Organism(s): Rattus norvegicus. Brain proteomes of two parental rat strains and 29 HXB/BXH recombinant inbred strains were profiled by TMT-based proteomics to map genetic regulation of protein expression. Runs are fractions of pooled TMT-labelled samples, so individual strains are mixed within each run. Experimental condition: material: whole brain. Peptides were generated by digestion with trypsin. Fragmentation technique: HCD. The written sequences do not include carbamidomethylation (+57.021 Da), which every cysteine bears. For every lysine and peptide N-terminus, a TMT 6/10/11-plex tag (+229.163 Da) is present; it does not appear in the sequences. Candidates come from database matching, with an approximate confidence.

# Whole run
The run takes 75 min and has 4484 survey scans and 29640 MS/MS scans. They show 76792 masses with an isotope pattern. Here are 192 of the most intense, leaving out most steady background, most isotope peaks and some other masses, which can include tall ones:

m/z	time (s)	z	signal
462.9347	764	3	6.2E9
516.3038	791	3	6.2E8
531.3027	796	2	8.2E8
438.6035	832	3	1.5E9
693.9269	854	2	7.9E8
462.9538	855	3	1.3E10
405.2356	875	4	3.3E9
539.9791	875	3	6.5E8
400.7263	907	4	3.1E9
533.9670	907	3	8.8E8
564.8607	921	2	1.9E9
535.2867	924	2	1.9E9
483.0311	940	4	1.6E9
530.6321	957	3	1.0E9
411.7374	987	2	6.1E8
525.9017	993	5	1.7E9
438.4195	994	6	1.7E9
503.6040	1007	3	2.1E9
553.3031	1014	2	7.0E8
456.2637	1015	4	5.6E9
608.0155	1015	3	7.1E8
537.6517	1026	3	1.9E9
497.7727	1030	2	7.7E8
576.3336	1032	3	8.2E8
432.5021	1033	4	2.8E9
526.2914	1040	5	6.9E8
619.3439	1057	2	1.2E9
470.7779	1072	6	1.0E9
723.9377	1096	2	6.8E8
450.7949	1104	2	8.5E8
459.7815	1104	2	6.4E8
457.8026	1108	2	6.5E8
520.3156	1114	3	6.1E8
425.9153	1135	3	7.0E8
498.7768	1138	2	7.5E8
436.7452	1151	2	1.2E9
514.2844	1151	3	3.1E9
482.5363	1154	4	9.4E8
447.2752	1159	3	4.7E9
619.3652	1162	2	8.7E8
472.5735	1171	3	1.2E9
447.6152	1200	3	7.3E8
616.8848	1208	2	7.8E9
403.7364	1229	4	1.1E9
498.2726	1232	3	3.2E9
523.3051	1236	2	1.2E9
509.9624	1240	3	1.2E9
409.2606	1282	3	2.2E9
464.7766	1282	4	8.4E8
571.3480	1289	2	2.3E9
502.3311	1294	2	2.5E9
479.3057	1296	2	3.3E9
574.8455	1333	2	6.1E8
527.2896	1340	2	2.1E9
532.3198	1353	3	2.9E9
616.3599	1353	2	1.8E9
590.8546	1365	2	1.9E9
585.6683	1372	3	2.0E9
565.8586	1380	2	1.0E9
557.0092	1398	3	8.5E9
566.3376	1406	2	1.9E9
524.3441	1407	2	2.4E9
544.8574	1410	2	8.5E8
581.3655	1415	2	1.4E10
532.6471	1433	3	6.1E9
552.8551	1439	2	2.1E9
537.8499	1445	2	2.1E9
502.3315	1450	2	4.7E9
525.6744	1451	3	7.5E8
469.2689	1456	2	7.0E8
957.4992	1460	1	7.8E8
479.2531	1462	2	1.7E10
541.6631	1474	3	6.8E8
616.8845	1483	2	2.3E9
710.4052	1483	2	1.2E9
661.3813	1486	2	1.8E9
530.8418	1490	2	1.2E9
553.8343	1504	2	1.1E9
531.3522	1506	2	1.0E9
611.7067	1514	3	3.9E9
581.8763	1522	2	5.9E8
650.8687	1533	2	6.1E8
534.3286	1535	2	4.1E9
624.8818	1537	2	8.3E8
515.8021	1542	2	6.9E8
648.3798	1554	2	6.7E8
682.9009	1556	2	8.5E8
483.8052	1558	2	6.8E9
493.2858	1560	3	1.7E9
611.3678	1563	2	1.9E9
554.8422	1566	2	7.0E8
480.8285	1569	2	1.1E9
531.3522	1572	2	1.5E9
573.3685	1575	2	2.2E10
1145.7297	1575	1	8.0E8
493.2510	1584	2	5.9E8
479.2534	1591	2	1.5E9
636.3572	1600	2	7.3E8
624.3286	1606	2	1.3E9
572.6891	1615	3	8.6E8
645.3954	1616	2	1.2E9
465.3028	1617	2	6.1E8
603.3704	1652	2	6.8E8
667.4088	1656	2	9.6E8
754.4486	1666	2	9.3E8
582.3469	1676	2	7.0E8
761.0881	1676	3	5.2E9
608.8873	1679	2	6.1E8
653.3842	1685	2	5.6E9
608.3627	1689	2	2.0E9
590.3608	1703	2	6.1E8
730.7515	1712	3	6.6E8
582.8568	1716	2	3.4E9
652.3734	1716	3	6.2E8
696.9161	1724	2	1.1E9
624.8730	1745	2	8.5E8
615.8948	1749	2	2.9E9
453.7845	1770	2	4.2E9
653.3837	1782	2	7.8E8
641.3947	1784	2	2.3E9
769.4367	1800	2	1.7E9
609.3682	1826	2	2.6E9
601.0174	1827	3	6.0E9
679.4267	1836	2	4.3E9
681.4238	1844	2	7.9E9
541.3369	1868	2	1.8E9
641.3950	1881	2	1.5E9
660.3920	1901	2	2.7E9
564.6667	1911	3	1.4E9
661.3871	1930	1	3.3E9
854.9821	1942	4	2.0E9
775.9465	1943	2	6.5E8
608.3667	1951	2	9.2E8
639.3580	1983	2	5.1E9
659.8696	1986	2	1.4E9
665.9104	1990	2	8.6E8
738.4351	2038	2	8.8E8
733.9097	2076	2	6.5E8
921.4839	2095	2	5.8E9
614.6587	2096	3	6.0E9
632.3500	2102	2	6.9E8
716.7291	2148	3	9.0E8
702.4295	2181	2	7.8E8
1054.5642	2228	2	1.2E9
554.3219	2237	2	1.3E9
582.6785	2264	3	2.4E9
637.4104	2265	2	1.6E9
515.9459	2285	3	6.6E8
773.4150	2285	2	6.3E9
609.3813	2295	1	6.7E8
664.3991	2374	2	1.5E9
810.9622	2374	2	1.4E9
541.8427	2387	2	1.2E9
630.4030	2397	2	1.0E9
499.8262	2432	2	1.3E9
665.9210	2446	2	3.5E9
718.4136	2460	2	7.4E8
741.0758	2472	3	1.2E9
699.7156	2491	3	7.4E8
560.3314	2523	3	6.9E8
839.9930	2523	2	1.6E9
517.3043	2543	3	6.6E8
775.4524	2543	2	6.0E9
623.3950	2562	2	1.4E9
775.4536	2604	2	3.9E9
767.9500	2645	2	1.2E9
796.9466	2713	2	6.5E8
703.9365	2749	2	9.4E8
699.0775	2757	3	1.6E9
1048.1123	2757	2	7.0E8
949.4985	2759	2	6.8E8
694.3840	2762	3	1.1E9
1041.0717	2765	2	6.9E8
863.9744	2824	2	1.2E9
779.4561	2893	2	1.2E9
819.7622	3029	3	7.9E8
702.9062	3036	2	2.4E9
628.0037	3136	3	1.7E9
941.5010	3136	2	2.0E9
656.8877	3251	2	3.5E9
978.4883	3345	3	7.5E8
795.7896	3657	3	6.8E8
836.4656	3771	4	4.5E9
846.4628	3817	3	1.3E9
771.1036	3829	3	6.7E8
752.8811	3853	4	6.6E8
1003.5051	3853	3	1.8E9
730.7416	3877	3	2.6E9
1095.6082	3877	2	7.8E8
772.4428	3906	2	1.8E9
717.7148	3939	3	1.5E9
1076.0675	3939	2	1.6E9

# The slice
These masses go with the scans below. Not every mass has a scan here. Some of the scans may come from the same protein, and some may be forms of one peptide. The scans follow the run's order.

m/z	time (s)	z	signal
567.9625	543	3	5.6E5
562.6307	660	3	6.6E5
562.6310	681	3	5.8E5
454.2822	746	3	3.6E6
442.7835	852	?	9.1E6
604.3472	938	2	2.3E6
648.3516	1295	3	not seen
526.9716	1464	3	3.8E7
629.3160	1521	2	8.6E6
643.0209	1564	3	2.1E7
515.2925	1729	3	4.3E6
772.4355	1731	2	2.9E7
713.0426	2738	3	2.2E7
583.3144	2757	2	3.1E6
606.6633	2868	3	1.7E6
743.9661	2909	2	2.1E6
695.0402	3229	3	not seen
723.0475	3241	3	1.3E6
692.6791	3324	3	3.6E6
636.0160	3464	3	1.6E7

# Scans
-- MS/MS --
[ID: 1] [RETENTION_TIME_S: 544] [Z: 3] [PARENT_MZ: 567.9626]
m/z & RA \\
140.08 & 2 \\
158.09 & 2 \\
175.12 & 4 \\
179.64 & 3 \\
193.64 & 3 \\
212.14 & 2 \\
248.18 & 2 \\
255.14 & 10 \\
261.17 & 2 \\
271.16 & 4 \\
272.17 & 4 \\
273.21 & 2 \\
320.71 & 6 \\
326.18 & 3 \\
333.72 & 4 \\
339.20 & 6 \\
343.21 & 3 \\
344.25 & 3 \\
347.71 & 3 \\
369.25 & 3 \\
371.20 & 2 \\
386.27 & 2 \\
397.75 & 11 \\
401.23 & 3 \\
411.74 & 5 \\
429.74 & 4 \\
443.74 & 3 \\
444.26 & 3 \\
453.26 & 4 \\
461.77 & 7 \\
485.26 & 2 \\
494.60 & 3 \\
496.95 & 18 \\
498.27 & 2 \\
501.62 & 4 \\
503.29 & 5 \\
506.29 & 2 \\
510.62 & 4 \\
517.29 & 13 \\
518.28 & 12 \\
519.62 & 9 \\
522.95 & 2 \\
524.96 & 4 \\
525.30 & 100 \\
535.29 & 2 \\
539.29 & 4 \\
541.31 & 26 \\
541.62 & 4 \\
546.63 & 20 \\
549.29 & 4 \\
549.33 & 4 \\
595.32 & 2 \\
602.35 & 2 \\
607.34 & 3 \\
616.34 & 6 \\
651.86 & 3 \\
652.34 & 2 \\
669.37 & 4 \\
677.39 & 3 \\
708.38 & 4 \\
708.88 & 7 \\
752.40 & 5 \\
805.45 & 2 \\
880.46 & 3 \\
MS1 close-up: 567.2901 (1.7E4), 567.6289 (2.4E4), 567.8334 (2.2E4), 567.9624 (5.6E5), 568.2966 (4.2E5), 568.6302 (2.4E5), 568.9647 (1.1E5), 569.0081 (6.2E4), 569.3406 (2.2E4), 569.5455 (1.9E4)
Candidate sequences:
#1 RPM[Oxidation]QQM[Oxidation]QPTAPR (99%)
Source protein: RNA-binding protein 33 (Rbm33, D3ZTA8)
Annotation: y1 at 175.12, y2 at 272.17, y3 at 343.21, y4 at 444.26, y5 at 541.31, y5²⁺ at 271.16, y6 at 669.37, b1 at 386.27, b1²⁺ at 193.64, b5²⁺ at 443.74, y1-NH3 at 158.09, y2-NH3 at 255.14, y3-NH3 at 326.18, y6-NH3 at 652.34, y7-CH4SO at 752.40, y8-CH4SO at 880.46, b4-NH3²⁺ at 371.20, p-CH4SO³⁺ at 546.63

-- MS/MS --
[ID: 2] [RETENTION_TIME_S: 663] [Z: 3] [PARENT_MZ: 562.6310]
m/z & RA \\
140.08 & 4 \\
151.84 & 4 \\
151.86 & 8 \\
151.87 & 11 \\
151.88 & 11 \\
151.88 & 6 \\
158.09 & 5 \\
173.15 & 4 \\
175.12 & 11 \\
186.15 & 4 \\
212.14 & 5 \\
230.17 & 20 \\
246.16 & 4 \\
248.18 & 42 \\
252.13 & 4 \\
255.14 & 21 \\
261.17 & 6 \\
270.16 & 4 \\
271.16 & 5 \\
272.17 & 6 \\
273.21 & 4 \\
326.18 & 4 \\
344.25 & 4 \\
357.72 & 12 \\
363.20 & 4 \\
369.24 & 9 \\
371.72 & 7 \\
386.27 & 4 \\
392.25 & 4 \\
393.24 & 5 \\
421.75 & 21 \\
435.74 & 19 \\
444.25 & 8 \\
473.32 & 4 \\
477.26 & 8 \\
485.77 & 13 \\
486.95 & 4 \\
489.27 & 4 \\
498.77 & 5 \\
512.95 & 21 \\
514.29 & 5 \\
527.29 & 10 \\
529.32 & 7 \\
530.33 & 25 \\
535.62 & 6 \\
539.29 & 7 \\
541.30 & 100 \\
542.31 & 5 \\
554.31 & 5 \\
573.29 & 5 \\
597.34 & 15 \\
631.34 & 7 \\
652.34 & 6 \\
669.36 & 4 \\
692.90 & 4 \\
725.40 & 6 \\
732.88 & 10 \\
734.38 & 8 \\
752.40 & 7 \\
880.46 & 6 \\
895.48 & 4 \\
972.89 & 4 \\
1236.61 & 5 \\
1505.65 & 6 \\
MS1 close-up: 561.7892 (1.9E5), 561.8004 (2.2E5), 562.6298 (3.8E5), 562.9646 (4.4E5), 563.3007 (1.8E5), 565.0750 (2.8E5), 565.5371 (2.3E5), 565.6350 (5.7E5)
Against scan 1, the neutral mass is about 15.99 Da lighter. The peaks in common include that scan's b1, y1, y2, y4, y5²⁺ and y6. Moved by the same mass, divided by the ion's charge: that scan's b5²⁺ to 435.74.
Candidate sequences:
#1 RPMQQM[Oxidation]QPTAPR (99%)
Source protein: RNA-binding protein 33 (Rbm33, D3ZTA8)
Annotation: y1 at 175.12, y2 at 272.17, y4 at 444.25, y5²⁺ at 271.16, y6 at 669.36, b1 at 386.27, b4²⁺ at 371.72, b5²⁺ at 435.74, b7²⁺ at 573.29, y1-NH3 at 158.09, y2-NH3 at 255.14, y3-NH3 at 326.18, y6-NH3 at 652.34, y7-CH4SO at 752.40, y8-CH4SO at 880.46, y11-CH4SO at 1236.61, b3-NH3 at 597.34, b4-NH3 at 725.40, b4-NH3²⁺ at 363.20, p-CH4SO³⁺ at 541.30, tag ion at 230.17

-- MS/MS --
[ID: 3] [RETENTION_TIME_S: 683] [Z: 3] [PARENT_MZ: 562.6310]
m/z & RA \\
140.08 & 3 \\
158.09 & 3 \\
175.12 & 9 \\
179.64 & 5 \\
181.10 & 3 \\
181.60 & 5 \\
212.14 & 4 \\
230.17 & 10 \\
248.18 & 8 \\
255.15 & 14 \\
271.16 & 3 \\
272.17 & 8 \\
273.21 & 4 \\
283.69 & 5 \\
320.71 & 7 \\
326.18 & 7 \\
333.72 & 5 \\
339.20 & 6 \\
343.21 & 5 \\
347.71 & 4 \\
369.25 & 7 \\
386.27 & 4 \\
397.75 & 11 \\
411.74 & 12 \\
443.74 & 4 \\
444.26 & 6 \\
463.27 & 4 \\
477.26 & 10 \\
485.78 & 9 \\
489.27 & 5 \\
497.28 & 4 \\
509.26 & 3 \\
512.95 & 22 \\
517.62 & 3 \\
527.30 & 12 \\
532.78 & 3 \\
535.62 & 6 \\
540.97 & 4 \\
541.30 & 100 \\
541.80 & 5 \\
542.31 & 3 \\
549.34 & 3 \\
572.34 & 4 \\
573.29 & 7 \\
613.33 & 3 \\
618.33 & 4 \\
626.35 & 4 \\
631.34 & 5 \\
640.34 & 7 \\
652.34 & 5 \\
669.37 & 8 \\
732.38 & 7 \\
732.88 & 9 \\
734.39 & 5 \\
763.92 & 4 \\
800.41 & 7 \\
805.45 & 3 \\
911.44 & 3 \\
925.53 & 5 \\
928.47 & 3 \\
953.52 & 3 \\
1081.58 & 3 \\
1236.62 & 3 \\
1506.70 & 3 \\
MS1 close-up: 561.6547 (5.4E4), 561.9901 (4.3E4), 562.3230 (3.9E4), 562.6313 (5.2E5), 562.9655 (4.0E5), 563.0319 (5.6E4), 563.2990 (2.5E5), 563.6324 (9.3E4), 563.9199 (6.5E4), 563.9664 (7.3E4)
The same precursor as scan 2 and at about the same time. A modification may sit on another residue here, which would move the fragments between the two sites. Shared peaks include that scan's b1, b7²⁺, y1, y2, y4, y5²⁺ and y6.
Candidate sequences:
#1 RPM[Oxidation]QQMQPTAPR (99%)
Source protein: RNA-binding protein 33 (Rbm33, D3ZTA8)
Annotation: y1 at 175.12, y2 at 272.17, y3 at 343.21, y4 at 444.26, y5²⁺ at 271.16, y6 at 669.37, y7 at 800.41, y8 at 928.47, b1 at 386.27, b5²⁺ at 443.74, b6²⁺ at 509.26, b7²⁺ at 573.29, y1-NH3 at 158.09, y2-NH3 at 255.15, y3-NH3 at 326.18, y6-NH3 at 652.34, y8-NH3 at 911.44, y11-CH4SO at 1236.62, b3-NH3 at 613.33, b6-CH4SO at 953.52, b7-CH4SO at 1081.58, p-CH4SO³⁺ at 541.30, tag ion at 230.17

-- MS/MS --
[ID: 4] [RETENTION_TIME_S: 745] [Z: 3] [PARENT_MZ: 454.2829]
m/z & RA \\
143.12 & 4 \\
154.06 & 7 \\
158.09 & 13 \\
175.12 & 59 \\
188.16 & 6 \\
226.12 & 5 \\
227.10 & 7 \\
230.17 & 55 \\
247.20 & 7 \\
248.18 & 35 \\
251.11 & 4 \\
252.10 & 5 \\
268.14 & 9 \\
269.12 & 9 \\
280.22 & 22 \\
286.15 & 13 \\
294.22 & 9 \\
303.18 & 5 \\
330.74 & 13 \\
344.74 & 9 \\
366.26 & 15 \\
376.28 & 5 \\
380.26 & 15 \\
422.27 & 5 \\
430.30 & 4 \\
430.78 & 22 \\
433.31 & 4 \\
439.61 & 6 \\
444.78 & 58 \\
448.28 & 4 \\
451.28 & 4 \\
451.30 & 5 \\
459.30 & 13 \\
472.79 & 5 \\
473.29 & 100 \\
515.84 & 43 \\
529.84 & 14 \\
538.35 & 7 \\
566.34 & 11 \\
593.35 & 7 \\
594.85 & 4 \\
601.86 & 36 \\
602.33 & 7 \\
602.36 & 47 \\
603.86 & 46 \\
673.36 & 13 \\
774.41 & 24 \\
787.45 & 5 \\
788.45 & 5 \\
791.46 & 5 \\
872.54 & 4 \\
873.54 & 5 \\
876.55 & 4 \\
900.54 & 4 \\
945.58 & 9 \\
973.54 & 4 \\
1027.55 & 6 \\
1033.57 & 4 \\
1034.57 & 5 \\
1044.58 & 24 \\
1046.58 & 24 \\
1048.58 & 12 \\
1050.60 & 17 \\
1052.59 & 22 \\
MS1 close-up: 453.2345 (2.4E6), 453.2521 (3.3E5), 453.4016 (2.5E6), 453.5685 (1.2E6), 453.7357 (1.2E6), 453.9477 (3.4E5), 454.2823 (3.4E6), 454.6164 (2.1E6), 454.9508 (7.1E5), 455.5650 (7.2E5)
Candidate sequences:
#1 KTAEGLQR (99%)
Source protein: Junction mediating and regulatory protein, p53 cofactor (Jmy, M0R8J3)
Annotation: y1 at 175.12, y2 at 303.18, y5 at 602.33, y6 at 673.36, y7 at 774.41, b1²⁺ at 294.22, b2²⁺ at 344.74, b3²⁺ at 380.26, b4²⁺ at 444.78, b5 at 945.58, b6²⁺ at 529.84, y1-NH3 at 158.09, y2-NH3 at 286.15, p-H2O³⁺ at 448.28, tag ion at 230.17

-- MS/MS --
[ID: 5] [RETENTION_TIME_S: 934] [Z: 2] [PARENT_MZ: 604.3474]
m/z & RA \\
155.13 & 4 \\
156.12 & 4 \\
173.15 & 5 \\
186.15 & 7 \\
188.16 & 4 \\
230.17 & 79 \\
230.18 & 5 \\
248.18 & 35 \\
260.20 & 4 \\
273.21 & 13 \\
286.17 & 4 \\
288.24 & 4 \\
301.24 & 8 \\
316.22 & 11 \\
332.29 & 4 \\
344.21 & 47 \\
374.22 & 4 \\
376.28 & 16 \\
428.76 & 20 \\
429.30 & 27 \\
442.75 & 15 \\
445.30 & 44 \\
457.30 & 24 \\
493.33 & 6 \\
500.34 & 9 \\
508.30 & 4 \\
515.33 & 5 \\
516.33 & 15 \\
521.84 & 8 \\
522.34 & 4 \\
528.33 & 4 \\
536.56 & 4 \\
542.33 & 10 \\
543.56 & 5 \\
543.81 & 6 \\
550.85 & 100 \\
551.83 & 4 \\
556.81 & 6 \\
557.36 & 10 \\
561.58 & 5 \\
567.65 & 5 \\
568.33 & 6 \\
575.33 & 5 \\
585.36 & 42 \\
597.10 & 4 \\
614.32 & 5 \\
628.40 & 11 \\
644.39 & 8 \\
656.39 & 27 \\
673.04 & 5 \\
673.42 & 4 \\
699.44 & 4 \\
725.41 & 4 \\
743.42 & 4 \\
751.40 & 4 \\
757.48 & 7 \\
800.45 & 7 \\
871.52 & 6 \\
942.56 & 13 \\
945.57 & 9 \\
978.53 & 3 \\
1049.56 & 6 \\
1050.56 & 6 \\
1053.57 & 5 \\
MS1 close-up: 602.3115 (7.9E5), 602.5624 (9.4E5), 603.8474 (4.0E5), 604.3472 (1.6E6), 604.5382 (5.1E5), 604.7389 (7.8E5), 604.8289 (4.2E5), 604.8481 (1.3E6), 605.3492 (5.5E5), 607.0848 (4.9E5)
Candidate sequences:
#1 NIACSGK (90%)
Source protein: Glycogen phosphorylase, brain form (Pygb, P53534)
Annotation: y1 at 376.28, y5 at 751.40, b1 at 344.21, b2 at 457.30, b3 at 528.33, a1 at 316.22, a2 at 429.30, a3 at 500.34, tag ion at 230.17

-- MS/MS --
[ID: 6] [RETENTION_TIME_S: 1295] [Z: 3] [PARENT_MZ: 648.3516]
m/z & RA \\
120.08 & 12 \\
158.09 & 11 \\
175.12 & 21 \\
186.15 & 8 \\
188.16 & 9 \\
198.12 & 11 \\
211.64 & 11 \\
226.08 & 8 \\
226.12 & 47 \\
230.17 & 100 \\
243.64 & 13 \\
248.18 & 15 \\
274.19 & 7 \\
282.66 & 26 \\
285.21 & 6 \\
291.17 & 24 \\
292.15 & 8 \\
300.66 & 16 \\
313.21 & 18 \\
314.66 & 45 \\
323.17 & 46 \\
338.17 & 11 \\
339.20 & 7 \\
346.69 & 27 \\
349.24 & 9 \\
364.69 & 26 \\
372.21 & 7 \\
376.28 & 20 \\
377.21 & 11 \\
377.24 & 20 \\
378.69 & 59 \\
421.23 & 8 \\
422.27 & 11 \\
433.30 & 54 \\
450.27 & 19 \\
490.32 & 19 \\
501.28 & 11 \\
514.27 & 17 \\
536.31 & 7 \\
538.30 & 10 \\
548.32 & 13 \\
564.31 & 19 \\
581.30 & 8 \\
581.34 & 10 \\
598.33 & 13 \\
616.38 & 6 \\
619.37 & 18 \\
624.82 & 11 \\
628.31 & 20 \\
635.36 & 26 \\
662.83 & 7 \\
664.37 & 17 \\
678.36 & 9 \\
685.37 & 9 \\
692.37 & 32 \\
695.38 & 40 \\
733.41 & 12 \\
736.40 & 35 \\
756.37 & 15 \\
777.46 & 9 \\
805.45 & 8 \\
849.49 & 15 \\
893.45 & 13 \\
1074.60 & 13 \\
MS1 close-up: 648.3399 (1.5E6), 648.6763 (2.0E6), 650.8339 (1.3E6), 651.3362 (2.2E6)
Candidate sequences:
#1 M[Oxidation]HNQIPQITSDGK (99%)
Source protein: ATP-dependent RNA helicase DDX1 (Ddx1, Q641Y8)
Annotation: y1 at 376.28, y2 at 433.30, y3 at 548.32, y4 at 635.36, y5 at 736.40, y6 at 849.49, y8 at 1074.60, b1 at 377.21, b2 at 514.27, b3 at 628.31, b3²⁺ at 314.66, b4 at 756.37, b4²⁺ at 378.69, b2-CH4SO at 450.27, b3-CH4SO at 564.31, b4-CH4SO at 692.37, b5-CH4SO at 805.45, internal QIP at 339.20, tag ion at 230.17

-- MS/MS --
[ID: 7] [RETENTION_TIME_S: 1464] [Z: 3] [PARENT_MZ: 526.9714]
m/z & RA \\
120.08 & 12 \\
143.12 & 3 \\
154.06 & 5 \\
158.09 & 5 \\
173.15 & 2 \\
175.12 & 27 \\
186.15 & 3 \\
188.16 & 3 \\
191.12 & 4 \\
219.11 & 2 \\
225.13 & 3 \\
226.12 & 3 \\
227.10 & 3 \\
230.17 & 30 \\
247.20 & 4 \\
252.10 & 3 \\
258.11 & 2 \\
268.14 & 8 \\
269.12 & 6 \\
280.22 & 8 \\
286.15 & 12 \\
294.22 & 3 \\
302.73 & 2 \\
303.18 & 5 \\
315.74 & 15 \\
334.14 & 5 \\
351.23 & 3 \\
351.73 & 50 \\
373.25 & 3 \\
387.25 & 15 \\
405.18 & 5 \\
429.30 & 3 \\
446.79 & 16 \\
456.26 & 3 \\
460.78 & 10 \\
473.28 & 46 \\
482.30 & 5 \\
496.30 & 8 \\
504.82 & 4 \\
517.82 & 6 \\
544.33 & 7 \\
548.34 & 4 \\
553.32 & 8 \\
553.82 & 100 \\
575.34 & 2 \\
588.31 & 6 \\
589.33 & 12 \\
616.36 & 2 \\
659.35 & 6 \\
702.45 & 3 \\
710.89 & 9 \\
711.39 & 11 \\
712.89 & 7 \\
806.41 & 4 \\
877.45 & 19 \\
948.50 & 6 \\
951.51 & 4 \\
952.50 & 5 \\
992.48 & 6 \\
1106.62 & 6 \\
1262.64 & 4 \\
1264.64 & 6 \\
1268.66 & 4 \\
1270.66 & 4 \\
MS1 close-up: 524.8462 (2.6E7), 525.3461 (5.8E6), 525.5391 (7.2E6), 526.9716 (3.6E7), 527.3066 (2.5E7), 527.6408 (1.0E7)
Candidate sequences:
#1 KDAFADAVQR (99%)
Source protein: Far upstream element-binding protein 2 (Khsrp, Q99PF5)
Annotation: y1 at 175.12, y2 at 303.18, y4 at 473.28, y5 at 588.31, y6 at 659.35, y7 at 806.41, y8 at 877.45, y9 at 992.48, b1²⁺ at 294.22, b2 at 702.45, b2²⁺ at 351.73, b3²⁺ at 387.25, b4²⁺ at 460.78, b5²⁺ at 496.30, b6 at 1106.62, b6²⁺ at 553.82, b7²⁺ at 589.33, y1-NH3 at 158.09, y2-NH3 at 286.15, y4-NH3 at 456.26, internal AF-CO at 191.12, internal AF at 219.11, internal ADA at 258.11, internal DAF at 334.14, internal DAFA at 405.18, imm F at 120.08, tag ion at 230.17

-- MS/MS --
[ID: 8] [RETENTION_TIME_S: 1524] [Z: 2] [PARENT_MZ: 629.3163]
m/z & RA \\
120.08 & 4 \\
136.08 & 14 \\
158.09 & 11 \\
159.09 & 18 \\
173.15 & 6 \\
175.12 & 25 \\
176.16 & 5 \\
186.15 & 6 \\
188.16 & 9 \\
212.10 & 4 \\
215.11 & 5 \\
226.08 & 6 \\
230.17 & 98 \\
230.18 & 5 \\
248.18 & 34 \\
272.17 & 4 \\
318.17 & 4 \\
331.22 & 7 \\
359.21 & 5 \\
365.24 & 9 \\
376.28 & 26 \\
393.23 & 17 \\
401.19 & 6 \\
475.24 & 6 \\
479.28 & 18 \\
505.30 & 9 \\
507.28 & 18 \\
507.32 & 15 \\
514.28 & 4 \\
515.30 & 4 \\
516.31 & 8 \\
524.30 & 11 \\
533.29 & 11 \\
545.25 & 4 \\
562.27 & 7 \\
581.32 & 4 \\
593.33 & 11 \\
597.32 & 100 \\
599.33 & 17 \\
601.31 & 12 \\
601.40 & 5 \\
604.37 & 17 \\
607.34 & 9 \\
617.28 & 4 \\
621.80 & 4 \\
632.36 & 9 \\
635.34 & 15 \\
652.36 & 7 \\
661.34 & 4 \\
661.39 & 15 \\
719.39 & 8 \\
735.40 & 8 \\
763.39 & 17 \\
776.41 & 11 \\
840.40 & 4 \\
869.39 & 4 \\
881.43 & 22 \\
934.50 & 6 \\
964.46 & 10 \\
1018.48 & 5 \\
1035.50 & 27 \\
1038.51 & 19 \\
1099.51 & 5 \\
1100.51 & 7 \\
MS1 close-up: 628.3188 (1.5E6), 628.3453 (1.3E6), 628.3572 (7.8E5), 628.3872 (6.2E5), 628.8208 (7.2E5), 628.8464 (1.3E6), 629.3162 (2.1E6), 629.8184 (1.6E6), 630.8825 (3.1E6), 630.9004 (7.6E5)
Candidate sequences:
#1 M[Oxidation]GYVSGWGR (99%)
Source protein: Haptoglobin (Hp, P06866)
Annotation: y1 at 175.12, y4 at 475.24, y5 at 562.27, y6 at 661.34, y8 at 881.43, y1-NH3 at 158.09, y2-NH3 at 215.11, y3-NH3 at 401.19, y5-NH3 at 545.25, b3-CH4SO at 533.29, b4-CH4SO at 632.36, b5-CH4SO at 719.39, b6-CH4SO at 776.41, p-CH4SO²⁺ at 597.32, imm Y at 136.08, imm W at 159.09, tag ion at 230.17

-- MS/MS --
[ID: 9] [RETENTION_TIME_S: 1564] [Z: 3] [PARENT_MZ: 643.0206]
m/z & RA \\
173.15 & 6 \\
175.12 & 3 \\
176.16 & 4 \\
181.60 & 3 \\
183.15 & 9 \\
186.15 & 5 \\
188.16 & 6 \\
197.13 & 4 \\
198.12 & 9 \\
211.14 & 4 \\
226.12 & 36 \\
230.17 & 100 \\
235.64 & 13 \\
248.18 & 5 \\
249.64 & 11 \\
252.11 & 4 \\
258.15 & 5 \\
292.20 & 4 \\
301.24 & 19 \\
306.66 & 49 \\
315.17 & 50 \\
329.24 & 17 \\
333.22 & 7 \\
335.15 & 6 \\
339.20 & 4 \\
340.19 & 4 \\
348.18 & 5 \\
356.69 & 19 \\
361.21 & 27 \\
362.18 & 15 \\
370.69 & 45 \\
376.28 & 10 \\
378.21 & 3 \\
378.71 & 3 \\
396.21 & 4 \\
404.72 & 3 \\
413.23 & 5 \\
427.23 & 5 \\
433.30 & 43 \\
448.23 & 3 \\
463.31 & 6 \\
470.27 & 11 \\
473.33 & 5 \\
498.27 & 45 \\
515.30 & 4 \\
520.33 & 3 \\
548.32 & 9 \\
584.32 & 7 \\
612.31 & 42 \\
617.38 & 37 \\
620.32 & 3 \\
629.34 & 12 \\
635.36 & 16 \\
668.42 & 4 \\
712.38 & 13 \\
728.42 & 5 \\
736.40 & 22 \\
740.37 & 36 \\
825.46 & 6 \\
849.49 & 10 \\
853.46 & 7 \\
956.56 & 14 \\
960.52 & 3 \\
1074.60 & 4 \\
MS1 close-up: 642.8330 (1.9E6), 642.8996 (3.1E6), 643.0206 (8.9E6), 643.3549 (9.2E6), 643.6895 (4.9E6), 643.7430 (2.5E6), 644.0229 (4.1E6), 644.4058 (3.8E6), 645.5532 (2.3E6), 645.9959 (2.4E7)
Compared with scan 6, the neutral mass is about 15.99 Da lighter. The peaks in common include scan 6's y1, y2, y3, y4, y5, y6 and y8. Shifted by that mass, divided by the ion's charge: scan 6's b1 to 361.21, b2 to 498.27, b3 to 612.31, b3²⁺ to 306.66, b4 to 740.37.
Candidate sequences:
#1 MHNQIPQITSDGK (99%)
Source protein: ATP-dependent RNA helicase DDX1 (Ddx1, Q641Y8)
Annotation: y1 at 376.28, y2 at 433.30, y3 at 548.32, y4 at 635.36, y5 at 736.40, y6 at 849.49, y8 at 1074.60, b1 at 361.21, b2 at 498.27, b2²⁺ at 249.64, b3 at 612.31, b3²⁺ at 306.66, b4 at 740.37, b4²⁺ at 370.69, b5 at 853.46, b5²⁺ at 427.23, y7-NH3 at 960.52, b4-NH3²⁺ at 362.18, a1 at 333.22, a2 at 470.27, a3 at 584.32, a4 at 712.38, a5 at 825.46, internal IP-CO at 183.15, internal PQ-CO at 198.12, internal IP at 211.14, internal PQ at 226.12, internal HN at 252.11, internal QIP at 339.20, tag ion at 230.17

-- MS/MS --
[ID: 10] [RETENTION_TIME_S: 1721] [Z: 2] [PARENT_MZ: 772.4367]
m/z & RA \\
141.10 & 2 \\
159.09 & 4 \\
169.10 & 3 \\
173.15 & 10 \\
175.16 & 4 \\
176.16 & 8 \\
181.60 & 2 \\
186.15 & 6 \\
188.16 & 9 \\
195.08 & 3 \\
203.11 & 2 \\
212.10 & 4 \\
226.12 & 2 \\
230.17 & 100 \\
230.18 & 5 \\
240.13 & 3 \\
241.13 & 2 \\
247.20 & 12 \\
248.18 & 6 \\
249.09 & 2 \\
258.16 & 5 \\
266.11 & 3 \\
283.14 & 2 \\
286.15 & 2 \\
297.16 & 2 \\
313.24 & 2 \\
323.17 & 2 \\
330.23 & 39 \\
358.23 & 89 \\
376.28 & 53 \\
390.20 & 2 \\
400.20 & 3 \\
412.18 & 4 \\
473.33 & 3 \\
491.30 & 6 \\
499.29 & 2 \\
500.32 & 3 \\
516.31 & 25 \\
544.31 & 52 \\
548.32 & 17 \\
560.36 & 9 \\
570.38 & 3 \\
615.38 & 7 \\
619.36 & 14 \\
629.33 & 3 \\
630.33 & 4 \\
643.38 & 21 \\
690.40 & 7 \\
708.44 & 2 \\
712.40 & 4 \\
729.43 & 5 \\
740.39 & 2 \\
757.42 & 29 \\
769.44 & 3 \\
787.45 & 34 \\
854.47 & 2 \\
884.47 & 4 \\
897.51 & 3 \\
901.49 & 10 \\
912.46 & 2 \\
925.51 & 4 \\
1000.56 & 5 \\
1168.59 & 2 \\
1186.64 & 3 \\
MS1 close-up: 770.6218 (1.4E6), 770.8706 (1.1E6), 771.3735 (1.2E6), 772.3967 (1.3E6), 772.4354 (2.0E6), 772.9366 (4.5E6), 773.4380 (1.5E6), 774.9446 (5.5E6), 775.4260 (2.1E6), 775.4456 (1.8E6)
Candidate sequences:
#1 QWVNPAAGDK (99%)
Source protein: Haptoglobin (Hp, P06866)
Annotation: y1 at 376.28, y2 at 491.30, y3 at 548.32, y4 at 619.36, y5 at 690.40, y6 at 787.45, y7 at 901.49, y8 at 1000.56, y9 at 1186.64, b1 at 358.23, b2 at 544.31, b3 at 643.38, b4 at 757.42, b5 at 854.47, b6 at 925.51, b9 at 1168.59, y6-H2O at 769.44, y7-NH3 at 884.47, b4-NH3 at 740.39, a1 at 330.23, a2 at 516.31, a3 at 615.38, a4 at 729.43, a6 at 897.51, internal PA-CO at 141.10, internal PA at 169.10, internal NP at 212.10, internal PAA at 240.13, internal WV-CO at 258.16, internal NPA at 283.14, internal WV at 286.15, internal PAAG at 297.16, internal WVN at 400.20, internal PAAGD at 412.18, imm W at 159.09, tag ion at 230.17

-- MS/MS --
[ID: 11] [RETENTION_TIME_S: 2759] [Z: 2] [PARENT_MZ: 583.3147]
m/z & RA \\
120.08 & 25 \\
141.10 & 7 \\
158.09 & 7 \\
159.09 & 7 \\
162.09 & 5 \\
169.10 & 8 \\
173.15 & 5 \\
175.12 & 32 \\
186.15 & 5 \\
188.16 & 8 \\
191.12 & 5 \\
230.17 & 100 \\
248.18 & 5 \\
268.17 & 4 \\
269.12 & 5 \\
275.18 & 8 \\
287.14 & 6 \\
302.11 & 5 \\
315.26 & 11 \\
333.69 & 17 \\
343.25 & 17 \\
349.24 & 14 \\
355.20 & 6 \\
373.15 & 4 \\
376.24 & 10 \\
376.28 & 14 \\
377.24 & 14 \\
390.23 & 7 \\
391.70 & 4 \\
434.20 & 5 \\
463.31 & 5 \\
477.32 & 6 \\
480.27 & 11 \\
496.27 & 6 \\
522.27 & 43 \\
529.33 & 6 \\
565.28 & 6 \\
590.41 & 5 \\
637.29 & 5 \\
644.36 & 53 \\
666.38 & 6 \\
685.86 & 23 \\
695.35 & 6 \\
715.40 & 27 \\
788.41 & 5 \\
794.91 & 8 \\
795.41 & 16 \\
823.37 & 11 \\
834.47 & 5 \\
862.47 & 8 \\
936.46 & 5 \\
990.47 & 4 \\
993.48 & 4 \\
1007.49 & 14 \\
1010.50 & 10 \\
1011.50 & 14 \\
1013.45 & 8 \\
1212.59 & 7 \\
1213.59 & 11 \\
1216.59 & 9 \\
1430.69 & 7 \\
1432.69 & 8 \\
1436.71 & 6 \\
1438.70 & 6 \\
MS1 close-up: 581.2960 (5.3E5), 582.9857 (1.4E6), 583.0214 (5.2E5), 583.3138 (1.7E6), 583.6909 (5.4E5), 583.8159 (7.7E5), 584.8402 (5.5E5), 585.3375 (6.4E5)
Candidate sequences:
#1 LWDAFER (99%)
Source protein: Zinc finger CCCH-type antiviral protein 1 (Zc3hav1, F7F0B1)
Annotation: y1 at 175.12, y4 at 522.27, y5 at 637.29, y6 at 823.37, b1 at 343.25, b2 at 529.33, b3 at 644.36, b4 at 715.40, b5 at 862.47, y1-NH3 at 158.09, y2-NH3 at 287.14, y3-NH3 at 434.20, a1 at 315.26, a5 at 834.47, internal WDA at 373.15, imm F at 120.08, imm W at 159.09, tag ion at 230.17

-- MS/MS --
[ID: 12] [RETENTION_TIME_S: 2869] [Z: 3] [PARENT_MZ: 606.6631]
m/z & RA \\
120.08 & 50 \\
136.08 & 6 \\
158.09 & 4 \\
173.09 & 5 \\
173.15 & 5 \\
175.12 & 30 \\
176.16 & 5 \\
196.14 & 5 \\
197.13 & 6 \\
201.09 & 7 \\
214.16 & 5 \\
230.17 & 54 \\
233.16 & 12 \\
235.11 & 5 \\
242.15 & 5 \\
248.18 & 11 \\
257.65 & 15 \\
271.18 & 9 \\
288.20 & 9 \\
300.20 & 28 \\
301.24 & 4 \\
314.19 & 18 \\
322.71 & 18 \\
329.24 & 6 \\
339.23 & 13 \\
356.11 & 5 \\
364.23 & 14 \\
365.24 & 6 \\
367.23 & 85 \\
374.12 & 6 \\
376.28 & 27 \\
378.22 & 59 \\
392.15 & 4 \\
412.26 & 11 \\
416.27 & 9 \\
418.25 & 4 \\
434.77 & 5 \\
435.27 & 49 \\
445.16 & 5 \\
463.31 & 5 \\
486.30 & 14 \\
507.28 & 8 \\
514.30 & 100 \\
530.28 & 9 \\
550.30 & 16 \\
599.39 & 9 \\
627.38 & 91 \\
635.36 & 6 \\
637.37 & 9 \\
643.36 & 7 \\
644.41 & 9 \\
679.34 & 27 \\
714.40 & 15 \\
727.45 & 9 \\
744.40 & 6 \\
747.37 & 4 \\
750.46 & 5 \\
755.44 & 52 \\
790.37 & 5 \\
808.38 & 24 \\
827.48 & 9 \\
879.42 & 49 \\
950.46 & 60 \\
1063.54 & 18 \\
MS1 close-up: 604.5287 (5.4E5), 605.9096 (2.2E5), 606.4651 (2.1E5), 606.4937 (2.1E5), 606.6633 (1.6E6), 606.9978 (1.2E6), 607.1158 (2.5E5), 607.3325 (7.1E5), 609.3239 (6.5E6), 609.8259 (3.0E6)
Candidate sequences:
#1 HFLQIAAEEDFLR (99%)
Source protein: Kelch-like family member 26 (Klhl26, A0ABK0LIM8)
Annotation: y1 at 175.12, y2 at 288.20, y3 at 435.27, y4 at 550.30, y5 at 679.34, y6 at 808.38, y7 at 879.42, y8 at 950.46, y9 at 1063.54, b1 at 367.23, b2 at 514.30, b2²⁺ at 257.65, b3 at 627.38, b3²⁺ at 314.19, b4 at 755.44, b4²⁺ at 378.22, b5²⁺ at 434.77, y1-NH3 at 158.09, y2-NH3 at 271.18, y3-NH3 at 418.25, y6-H2O at 790.37, a1 at 339.23, a2 at 486.30, a3 at 599.39, a4 at 727.45, internal AE-CO at 173.09, internal AE at 201.09, internal LQ-CO at 214.16, internal LQ at 242.15, internal EED-H2O at 356.11, internal EED at 374.12, internal EDF at 392.15, internal AEED at 445.16, imm F at 120.08, tag ion at 230.17
Probably mixed in: DANIALLELSSSK/3 at m/z 607.02, with y1 at 376.28, y2 at 463.31, b3 at 530.28, y4 at 637.37, b4 at 643.36, b5 at 714.40, y5 at 750.46, b6 at 827.48

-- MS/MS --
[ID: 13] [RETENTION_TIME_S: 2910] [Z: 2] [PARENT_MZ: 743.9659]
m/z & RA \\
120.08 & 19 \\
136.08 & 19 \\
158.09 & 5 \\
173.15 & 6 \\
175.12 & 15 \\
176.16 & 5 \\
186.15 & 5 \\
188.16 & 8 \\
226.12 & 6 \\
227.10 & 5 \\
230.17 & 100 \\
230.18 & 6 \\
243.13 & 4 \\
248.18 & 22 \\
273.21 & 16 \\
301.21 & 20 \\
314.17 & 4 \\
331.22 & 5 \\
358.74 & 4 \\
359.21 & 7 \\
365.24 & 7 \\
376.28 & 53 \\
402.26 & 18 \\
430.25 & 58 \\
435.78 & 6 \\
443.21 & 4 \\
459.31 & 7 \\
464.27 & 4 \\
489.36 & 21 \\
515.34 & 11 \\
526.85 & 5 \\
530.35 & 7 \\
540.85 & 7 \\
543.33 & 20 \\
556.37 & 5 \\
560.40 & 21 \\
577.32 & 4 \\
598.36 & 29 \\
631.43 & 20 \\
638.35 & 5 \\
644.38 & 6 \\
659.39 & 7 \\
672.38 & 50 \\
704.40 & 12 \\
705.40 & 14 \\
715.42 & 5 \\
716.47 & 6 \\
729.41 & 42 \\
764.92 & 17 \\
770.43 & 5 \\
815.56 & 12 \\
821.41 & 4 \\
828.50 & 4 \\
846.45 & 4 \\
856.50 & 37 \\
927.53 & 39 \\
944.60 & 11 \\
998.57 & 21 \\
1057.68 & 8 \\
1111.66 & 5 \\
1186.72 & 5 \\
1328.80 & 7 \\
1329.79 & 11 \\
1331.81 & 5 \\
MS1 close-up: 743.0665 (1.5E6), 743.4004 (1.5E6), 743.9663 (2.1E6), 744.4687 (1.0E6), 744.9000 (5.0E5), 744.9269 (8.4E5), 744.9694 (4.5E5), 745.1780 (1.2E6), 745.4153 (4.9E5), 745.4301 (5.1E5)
Candidate sequences:
#1 AEIEALAALK (99%)
Source protein: Kinesin-like protein KIF1C (Kif1c, O35787)
Annotation: y1 at 376.28, y2 at 489.36, y3 at 560.40, y4 at 631.43, y6 at 815.56, y7 at 944.60, y8 at 1057.68, y9 at 1186.72, b1 at 301.21, b2 at 430.25, b3 at 543.33, b4 at 672.38, b6 at 856.50, b7 at 927.53, b8 at 998.57, b9 at 1111.66, a1 at 273.21, a2 at 402.26, a3 at 515.34, a4 at 644.38, a6 at 828.50, internal EI at 243.13, internal IEA at 314.17, internal EIEA at 443.21, tag ion at 230.17

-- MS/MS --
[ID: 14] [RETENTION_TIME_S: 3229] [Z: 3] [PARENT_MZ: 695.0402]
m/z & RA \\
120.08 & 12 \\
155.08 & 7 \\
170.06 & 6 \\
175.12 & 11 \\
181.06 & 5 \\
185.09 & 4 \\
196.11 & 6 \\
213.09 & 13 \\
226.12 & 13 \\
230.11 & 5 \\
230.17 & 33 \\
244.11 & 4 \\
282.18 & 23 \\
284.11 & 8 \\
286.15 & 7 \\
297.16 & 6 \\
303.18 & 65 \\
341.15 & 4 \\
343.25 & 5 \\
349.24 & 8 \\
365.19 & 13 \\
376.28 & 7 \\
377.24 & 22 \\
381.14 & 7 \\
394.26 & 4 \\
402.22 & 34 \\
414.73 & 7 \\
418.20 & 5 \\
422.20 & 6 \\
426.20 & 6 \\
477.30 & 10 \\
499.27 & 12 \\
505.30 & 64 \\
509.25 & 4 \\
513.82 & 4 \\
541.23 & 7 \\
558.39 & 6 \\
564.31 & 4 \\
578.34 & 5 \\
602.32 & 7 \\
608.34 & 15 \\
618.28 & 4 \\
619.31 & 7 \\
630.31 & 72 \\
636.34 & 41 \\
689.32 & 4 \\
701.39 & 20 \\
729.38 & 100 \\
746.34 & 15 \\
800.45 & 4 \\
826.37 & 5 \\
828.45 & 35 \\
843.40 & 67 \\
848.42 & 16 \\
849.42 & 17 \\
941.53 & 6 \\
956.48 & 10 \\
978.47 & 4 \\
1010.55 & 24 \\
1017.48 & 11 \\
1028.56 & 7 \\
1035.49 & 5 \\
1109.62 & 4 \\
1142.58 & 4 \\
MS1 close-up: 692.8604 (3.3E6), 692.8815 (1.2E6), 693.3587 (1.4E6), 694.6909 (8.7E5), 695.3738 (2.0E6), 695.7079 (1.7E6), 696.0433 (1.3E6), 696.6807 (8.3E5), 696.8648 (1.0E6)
Candidate sequences:
#1 GDPMVVLSVIPGAAEDQR (99%)
Source protein: Thioredoxin domain-containing protein 15 (Txndc15, Q5BJT4)
Annotation: y1 at 175.12, y2 at 303.18, y3 at 418.20, y5 at 618.28, y6 at 689.32, y7 at 746.34, y8 at 843.40, y8²⁺ at 422.20, y9 at 956.48, y11 at 1142.58, b2 at 402.22, b3 at 499.27, b4 at 630.31, b5 at 729.38, b6 at 828.45, b7 at 941.53, b8 at 1028.56, y2-NH3 at 286.15, y8-NH3 at 826.37, b8-H2O at 1010.55, b9-H2O at 1109.62, a4 at 602.32, a5 at 701.39, a6 at 800.45, internal PG at 155.08, internal DP-CO at 185.09, internal DP at 213.09, internal PGA at 226.12, internal PGAA at 297.16, internal PGAAE at 426.20, internal PGAAED at 541.23, tag ion at 230.17

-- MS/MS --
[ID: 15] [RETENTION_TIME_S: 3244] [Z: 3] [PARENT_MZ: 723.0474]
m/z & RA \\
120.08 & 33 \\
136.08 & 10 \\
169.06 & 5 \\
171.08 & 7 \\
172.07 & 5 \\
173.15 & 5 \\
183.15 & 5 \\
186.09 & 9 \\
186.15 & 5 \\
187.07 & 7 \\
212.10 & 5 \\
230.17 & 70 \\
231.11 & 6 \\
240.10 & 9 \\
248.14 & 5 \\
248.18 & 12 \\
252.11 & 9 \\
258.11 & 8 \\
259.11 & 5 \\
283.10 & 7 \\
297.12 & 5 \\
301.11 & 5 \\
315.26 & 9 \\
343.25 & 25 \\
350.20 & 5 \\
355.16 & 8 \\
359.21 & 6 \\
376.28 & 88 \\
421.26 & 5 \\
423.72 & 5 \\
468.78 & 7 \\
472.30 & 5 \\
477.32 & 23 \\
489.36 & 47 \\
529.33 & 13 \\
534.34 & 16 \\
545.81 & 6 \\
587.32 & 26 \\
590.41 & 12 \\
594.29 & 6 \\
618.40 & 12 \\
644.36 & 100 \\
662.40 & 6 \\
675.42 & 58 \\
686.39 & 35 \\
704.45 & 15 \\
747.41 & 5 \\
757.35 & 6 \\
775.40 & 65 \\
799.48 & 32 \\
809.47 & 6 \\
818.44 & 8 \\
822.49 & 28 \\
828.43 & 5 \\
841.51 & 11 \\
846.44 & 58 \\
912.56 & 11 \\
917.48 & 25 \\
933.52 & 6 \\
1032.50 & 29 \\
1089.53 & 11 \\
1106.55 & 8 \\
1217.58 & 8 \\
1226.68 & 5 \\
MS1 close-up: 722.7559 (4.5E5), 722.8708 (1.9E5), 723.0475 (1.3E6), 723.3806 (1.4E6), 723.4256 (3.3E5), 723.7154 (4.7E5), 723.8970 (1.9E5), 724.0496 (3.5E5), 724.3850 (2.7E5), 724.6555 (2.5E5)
Candidate sequences:
#1 LWDMAADGQQFGEIK (99%)
Source protein: F-box/WD repeat-containing protein 9 (Fbxw9, A6IY33)
Annotation: y1 at 376.28, y2 at 489.36, y3 at 618.40, y4 at 675.42, y5 at 822.49, b1 at 343.25, b2 at 529.33, b3 at 644.36, b4 at 775.40, b5 at 846.44, b6 at 917.48, b7 at 1032.50, b8 at 1089.53, b9 at 1217.58, y6-NH3 at 933.52, b5-H2O at 828.43, a1 at 315.26, a4 at 747.41, a5 at 818.44, internal GQ at 186.09, internal AD at 187.07, internal AAD at 258.11, internal DGQ at 301.11, imm F at 120.08, tag ion at 230.17

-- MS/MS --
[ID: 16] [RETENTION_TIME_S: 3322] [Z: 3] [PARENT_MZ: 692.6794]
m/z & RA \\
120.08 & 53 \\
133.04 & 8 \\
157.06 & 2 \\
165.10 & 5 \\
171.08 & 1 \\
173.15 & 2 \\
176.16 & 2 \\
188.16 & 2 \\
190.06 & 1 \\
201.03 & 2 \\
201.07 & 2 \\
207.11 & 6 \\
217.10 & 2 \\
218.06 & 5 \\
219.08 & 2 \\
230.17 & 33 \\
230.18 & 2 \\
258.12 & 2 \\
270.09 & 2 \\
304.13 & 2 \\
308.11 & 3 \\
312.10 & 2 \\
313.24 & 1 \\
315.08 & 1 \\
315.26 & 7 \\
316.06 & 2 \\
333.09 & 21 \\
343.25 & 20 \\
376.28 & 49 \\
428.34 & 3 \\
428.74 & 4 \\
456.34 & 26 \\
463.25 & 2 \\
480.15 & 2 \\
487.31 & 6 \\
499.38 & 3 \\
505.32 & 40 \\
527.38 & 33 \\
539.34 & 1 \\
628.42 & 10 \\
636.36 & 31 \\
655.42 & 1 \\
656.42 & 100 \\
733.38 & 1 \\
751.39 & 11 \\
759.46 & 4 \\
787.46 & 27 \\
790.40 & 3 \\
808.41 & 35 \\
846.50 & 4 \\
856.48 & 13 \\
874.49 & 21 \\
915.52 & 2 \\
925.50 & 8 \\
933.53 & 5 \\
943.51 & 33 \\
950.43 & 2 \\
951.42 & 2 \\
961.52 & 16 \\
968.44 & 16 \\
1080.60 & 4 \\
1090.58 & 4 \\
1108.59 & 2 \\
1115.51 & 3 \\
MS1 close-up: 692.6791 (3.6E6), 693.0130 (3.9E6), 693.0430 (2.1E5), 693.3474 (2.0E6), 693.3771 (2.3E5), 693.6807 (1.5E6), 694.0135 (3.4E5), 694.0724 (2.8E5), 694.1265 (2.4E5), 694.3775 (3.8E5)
Candidate sequences:
#1 LLAEMSSFCGDMEK (99%)
Source protein: Apoptosis inhibitor 5 (Api5, B1WC49)
Annotation: y1 at 376.28, y2 at 505.32, y3 at 636.36, y4 at 751.39, y5 at 808.41, y6 at 968.44, y7 at 1115.51, b1 at 343.25, b2 at 456.34, b3 at 527.38, b4 at 656.42, b5 at 787.46, b6 at 874.49, b7 at 961.52, b8 at 1108.59, y2-H2O at 487.31, y4-H2O at 733.38, y5-H2O at 790.40, y6-H2O at 950.43, y6-NH3 at 951.42, b6-H2O at 856.48, b7-H2O at 943.51, b8-H2O at 1090.58, a1 at 315.26, a2 at 428.34, a3 at 499.38, a4 at 628.42, a5 at 759.46, a6 at 846.50, a7 at 933.53, a8 at 1080.60, internal CG-CO at 190.06, internal MS-H2O at 201.07, internal CG at 218.06, internal MS at 219.08, internal FC at 308.11, internal CGD at 333.09, internal FCGD at 480.15, imm F at 120.08, imm C(cam) at 133.04, tag ion at 230.17

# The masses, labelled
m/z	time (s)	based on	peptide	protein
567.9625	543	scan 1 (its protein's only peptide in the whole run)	RPM[Oxidation]QQM[Oxidation]QPTAPR	Rbm33 (rests on one peptide)
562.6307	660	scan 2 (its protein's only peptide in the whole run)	RPMQQM[Oxidation]QPTAPR	Rbm33 (rests on one peptide)
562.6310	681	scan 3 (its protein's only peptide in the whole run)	RPM[Oxidation]QQMQPTAPR	Rbm33 (rests on one peptide)
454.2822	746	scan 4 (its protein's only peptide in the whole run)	KTAEGLQR	Jmy (rests on one peptide)
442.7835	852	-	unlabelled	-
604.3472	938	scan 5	NIACSGK	Pygb
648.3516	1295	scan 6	M[Oxidation]HNQIPQITSDGK	Ddx1
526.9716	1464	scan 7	KDAFADAVQR	Khsrp
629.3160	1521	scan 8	M[Oxidation]GYVSGWGR	Hp
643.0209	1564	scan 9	MHNQIPQITSDGK	Ddx1
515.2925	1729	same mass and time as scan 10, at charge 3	QWVNPAAGDK	Hp
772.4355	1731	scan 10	QWVNPAAGDK	Hp
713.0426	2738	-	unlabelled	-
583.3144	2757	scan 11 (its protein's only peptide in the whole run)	LWDAFER	Zc3hav1 (rests on one peptide)
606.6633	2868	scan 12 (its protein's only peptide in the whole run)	HFLQIAAEEDFLR	Klhl26 (rests on one peptide)
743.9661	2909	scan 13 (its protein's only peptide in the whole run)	AEIEALAALK	Kif1c (rests on one peptide)
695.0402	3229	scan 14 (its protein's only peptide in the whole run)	GDPMVVLSVIPGAAEDQR	Txndc15 (rests on one peptide)
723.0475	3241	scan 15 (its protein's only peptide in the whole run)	LWDMAADGQQFGEIK	Fbxw9 (rests on one peptide)
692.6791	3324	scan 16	LLAEMSSFCGDMEK	Api5
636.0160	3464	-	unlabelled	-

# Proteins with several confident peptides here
- Scans 8 and 10: 2 peptides of Haptoglobin (Hp, P06866). These scans cover residues 73-82 and 219-227 of its 347 residues.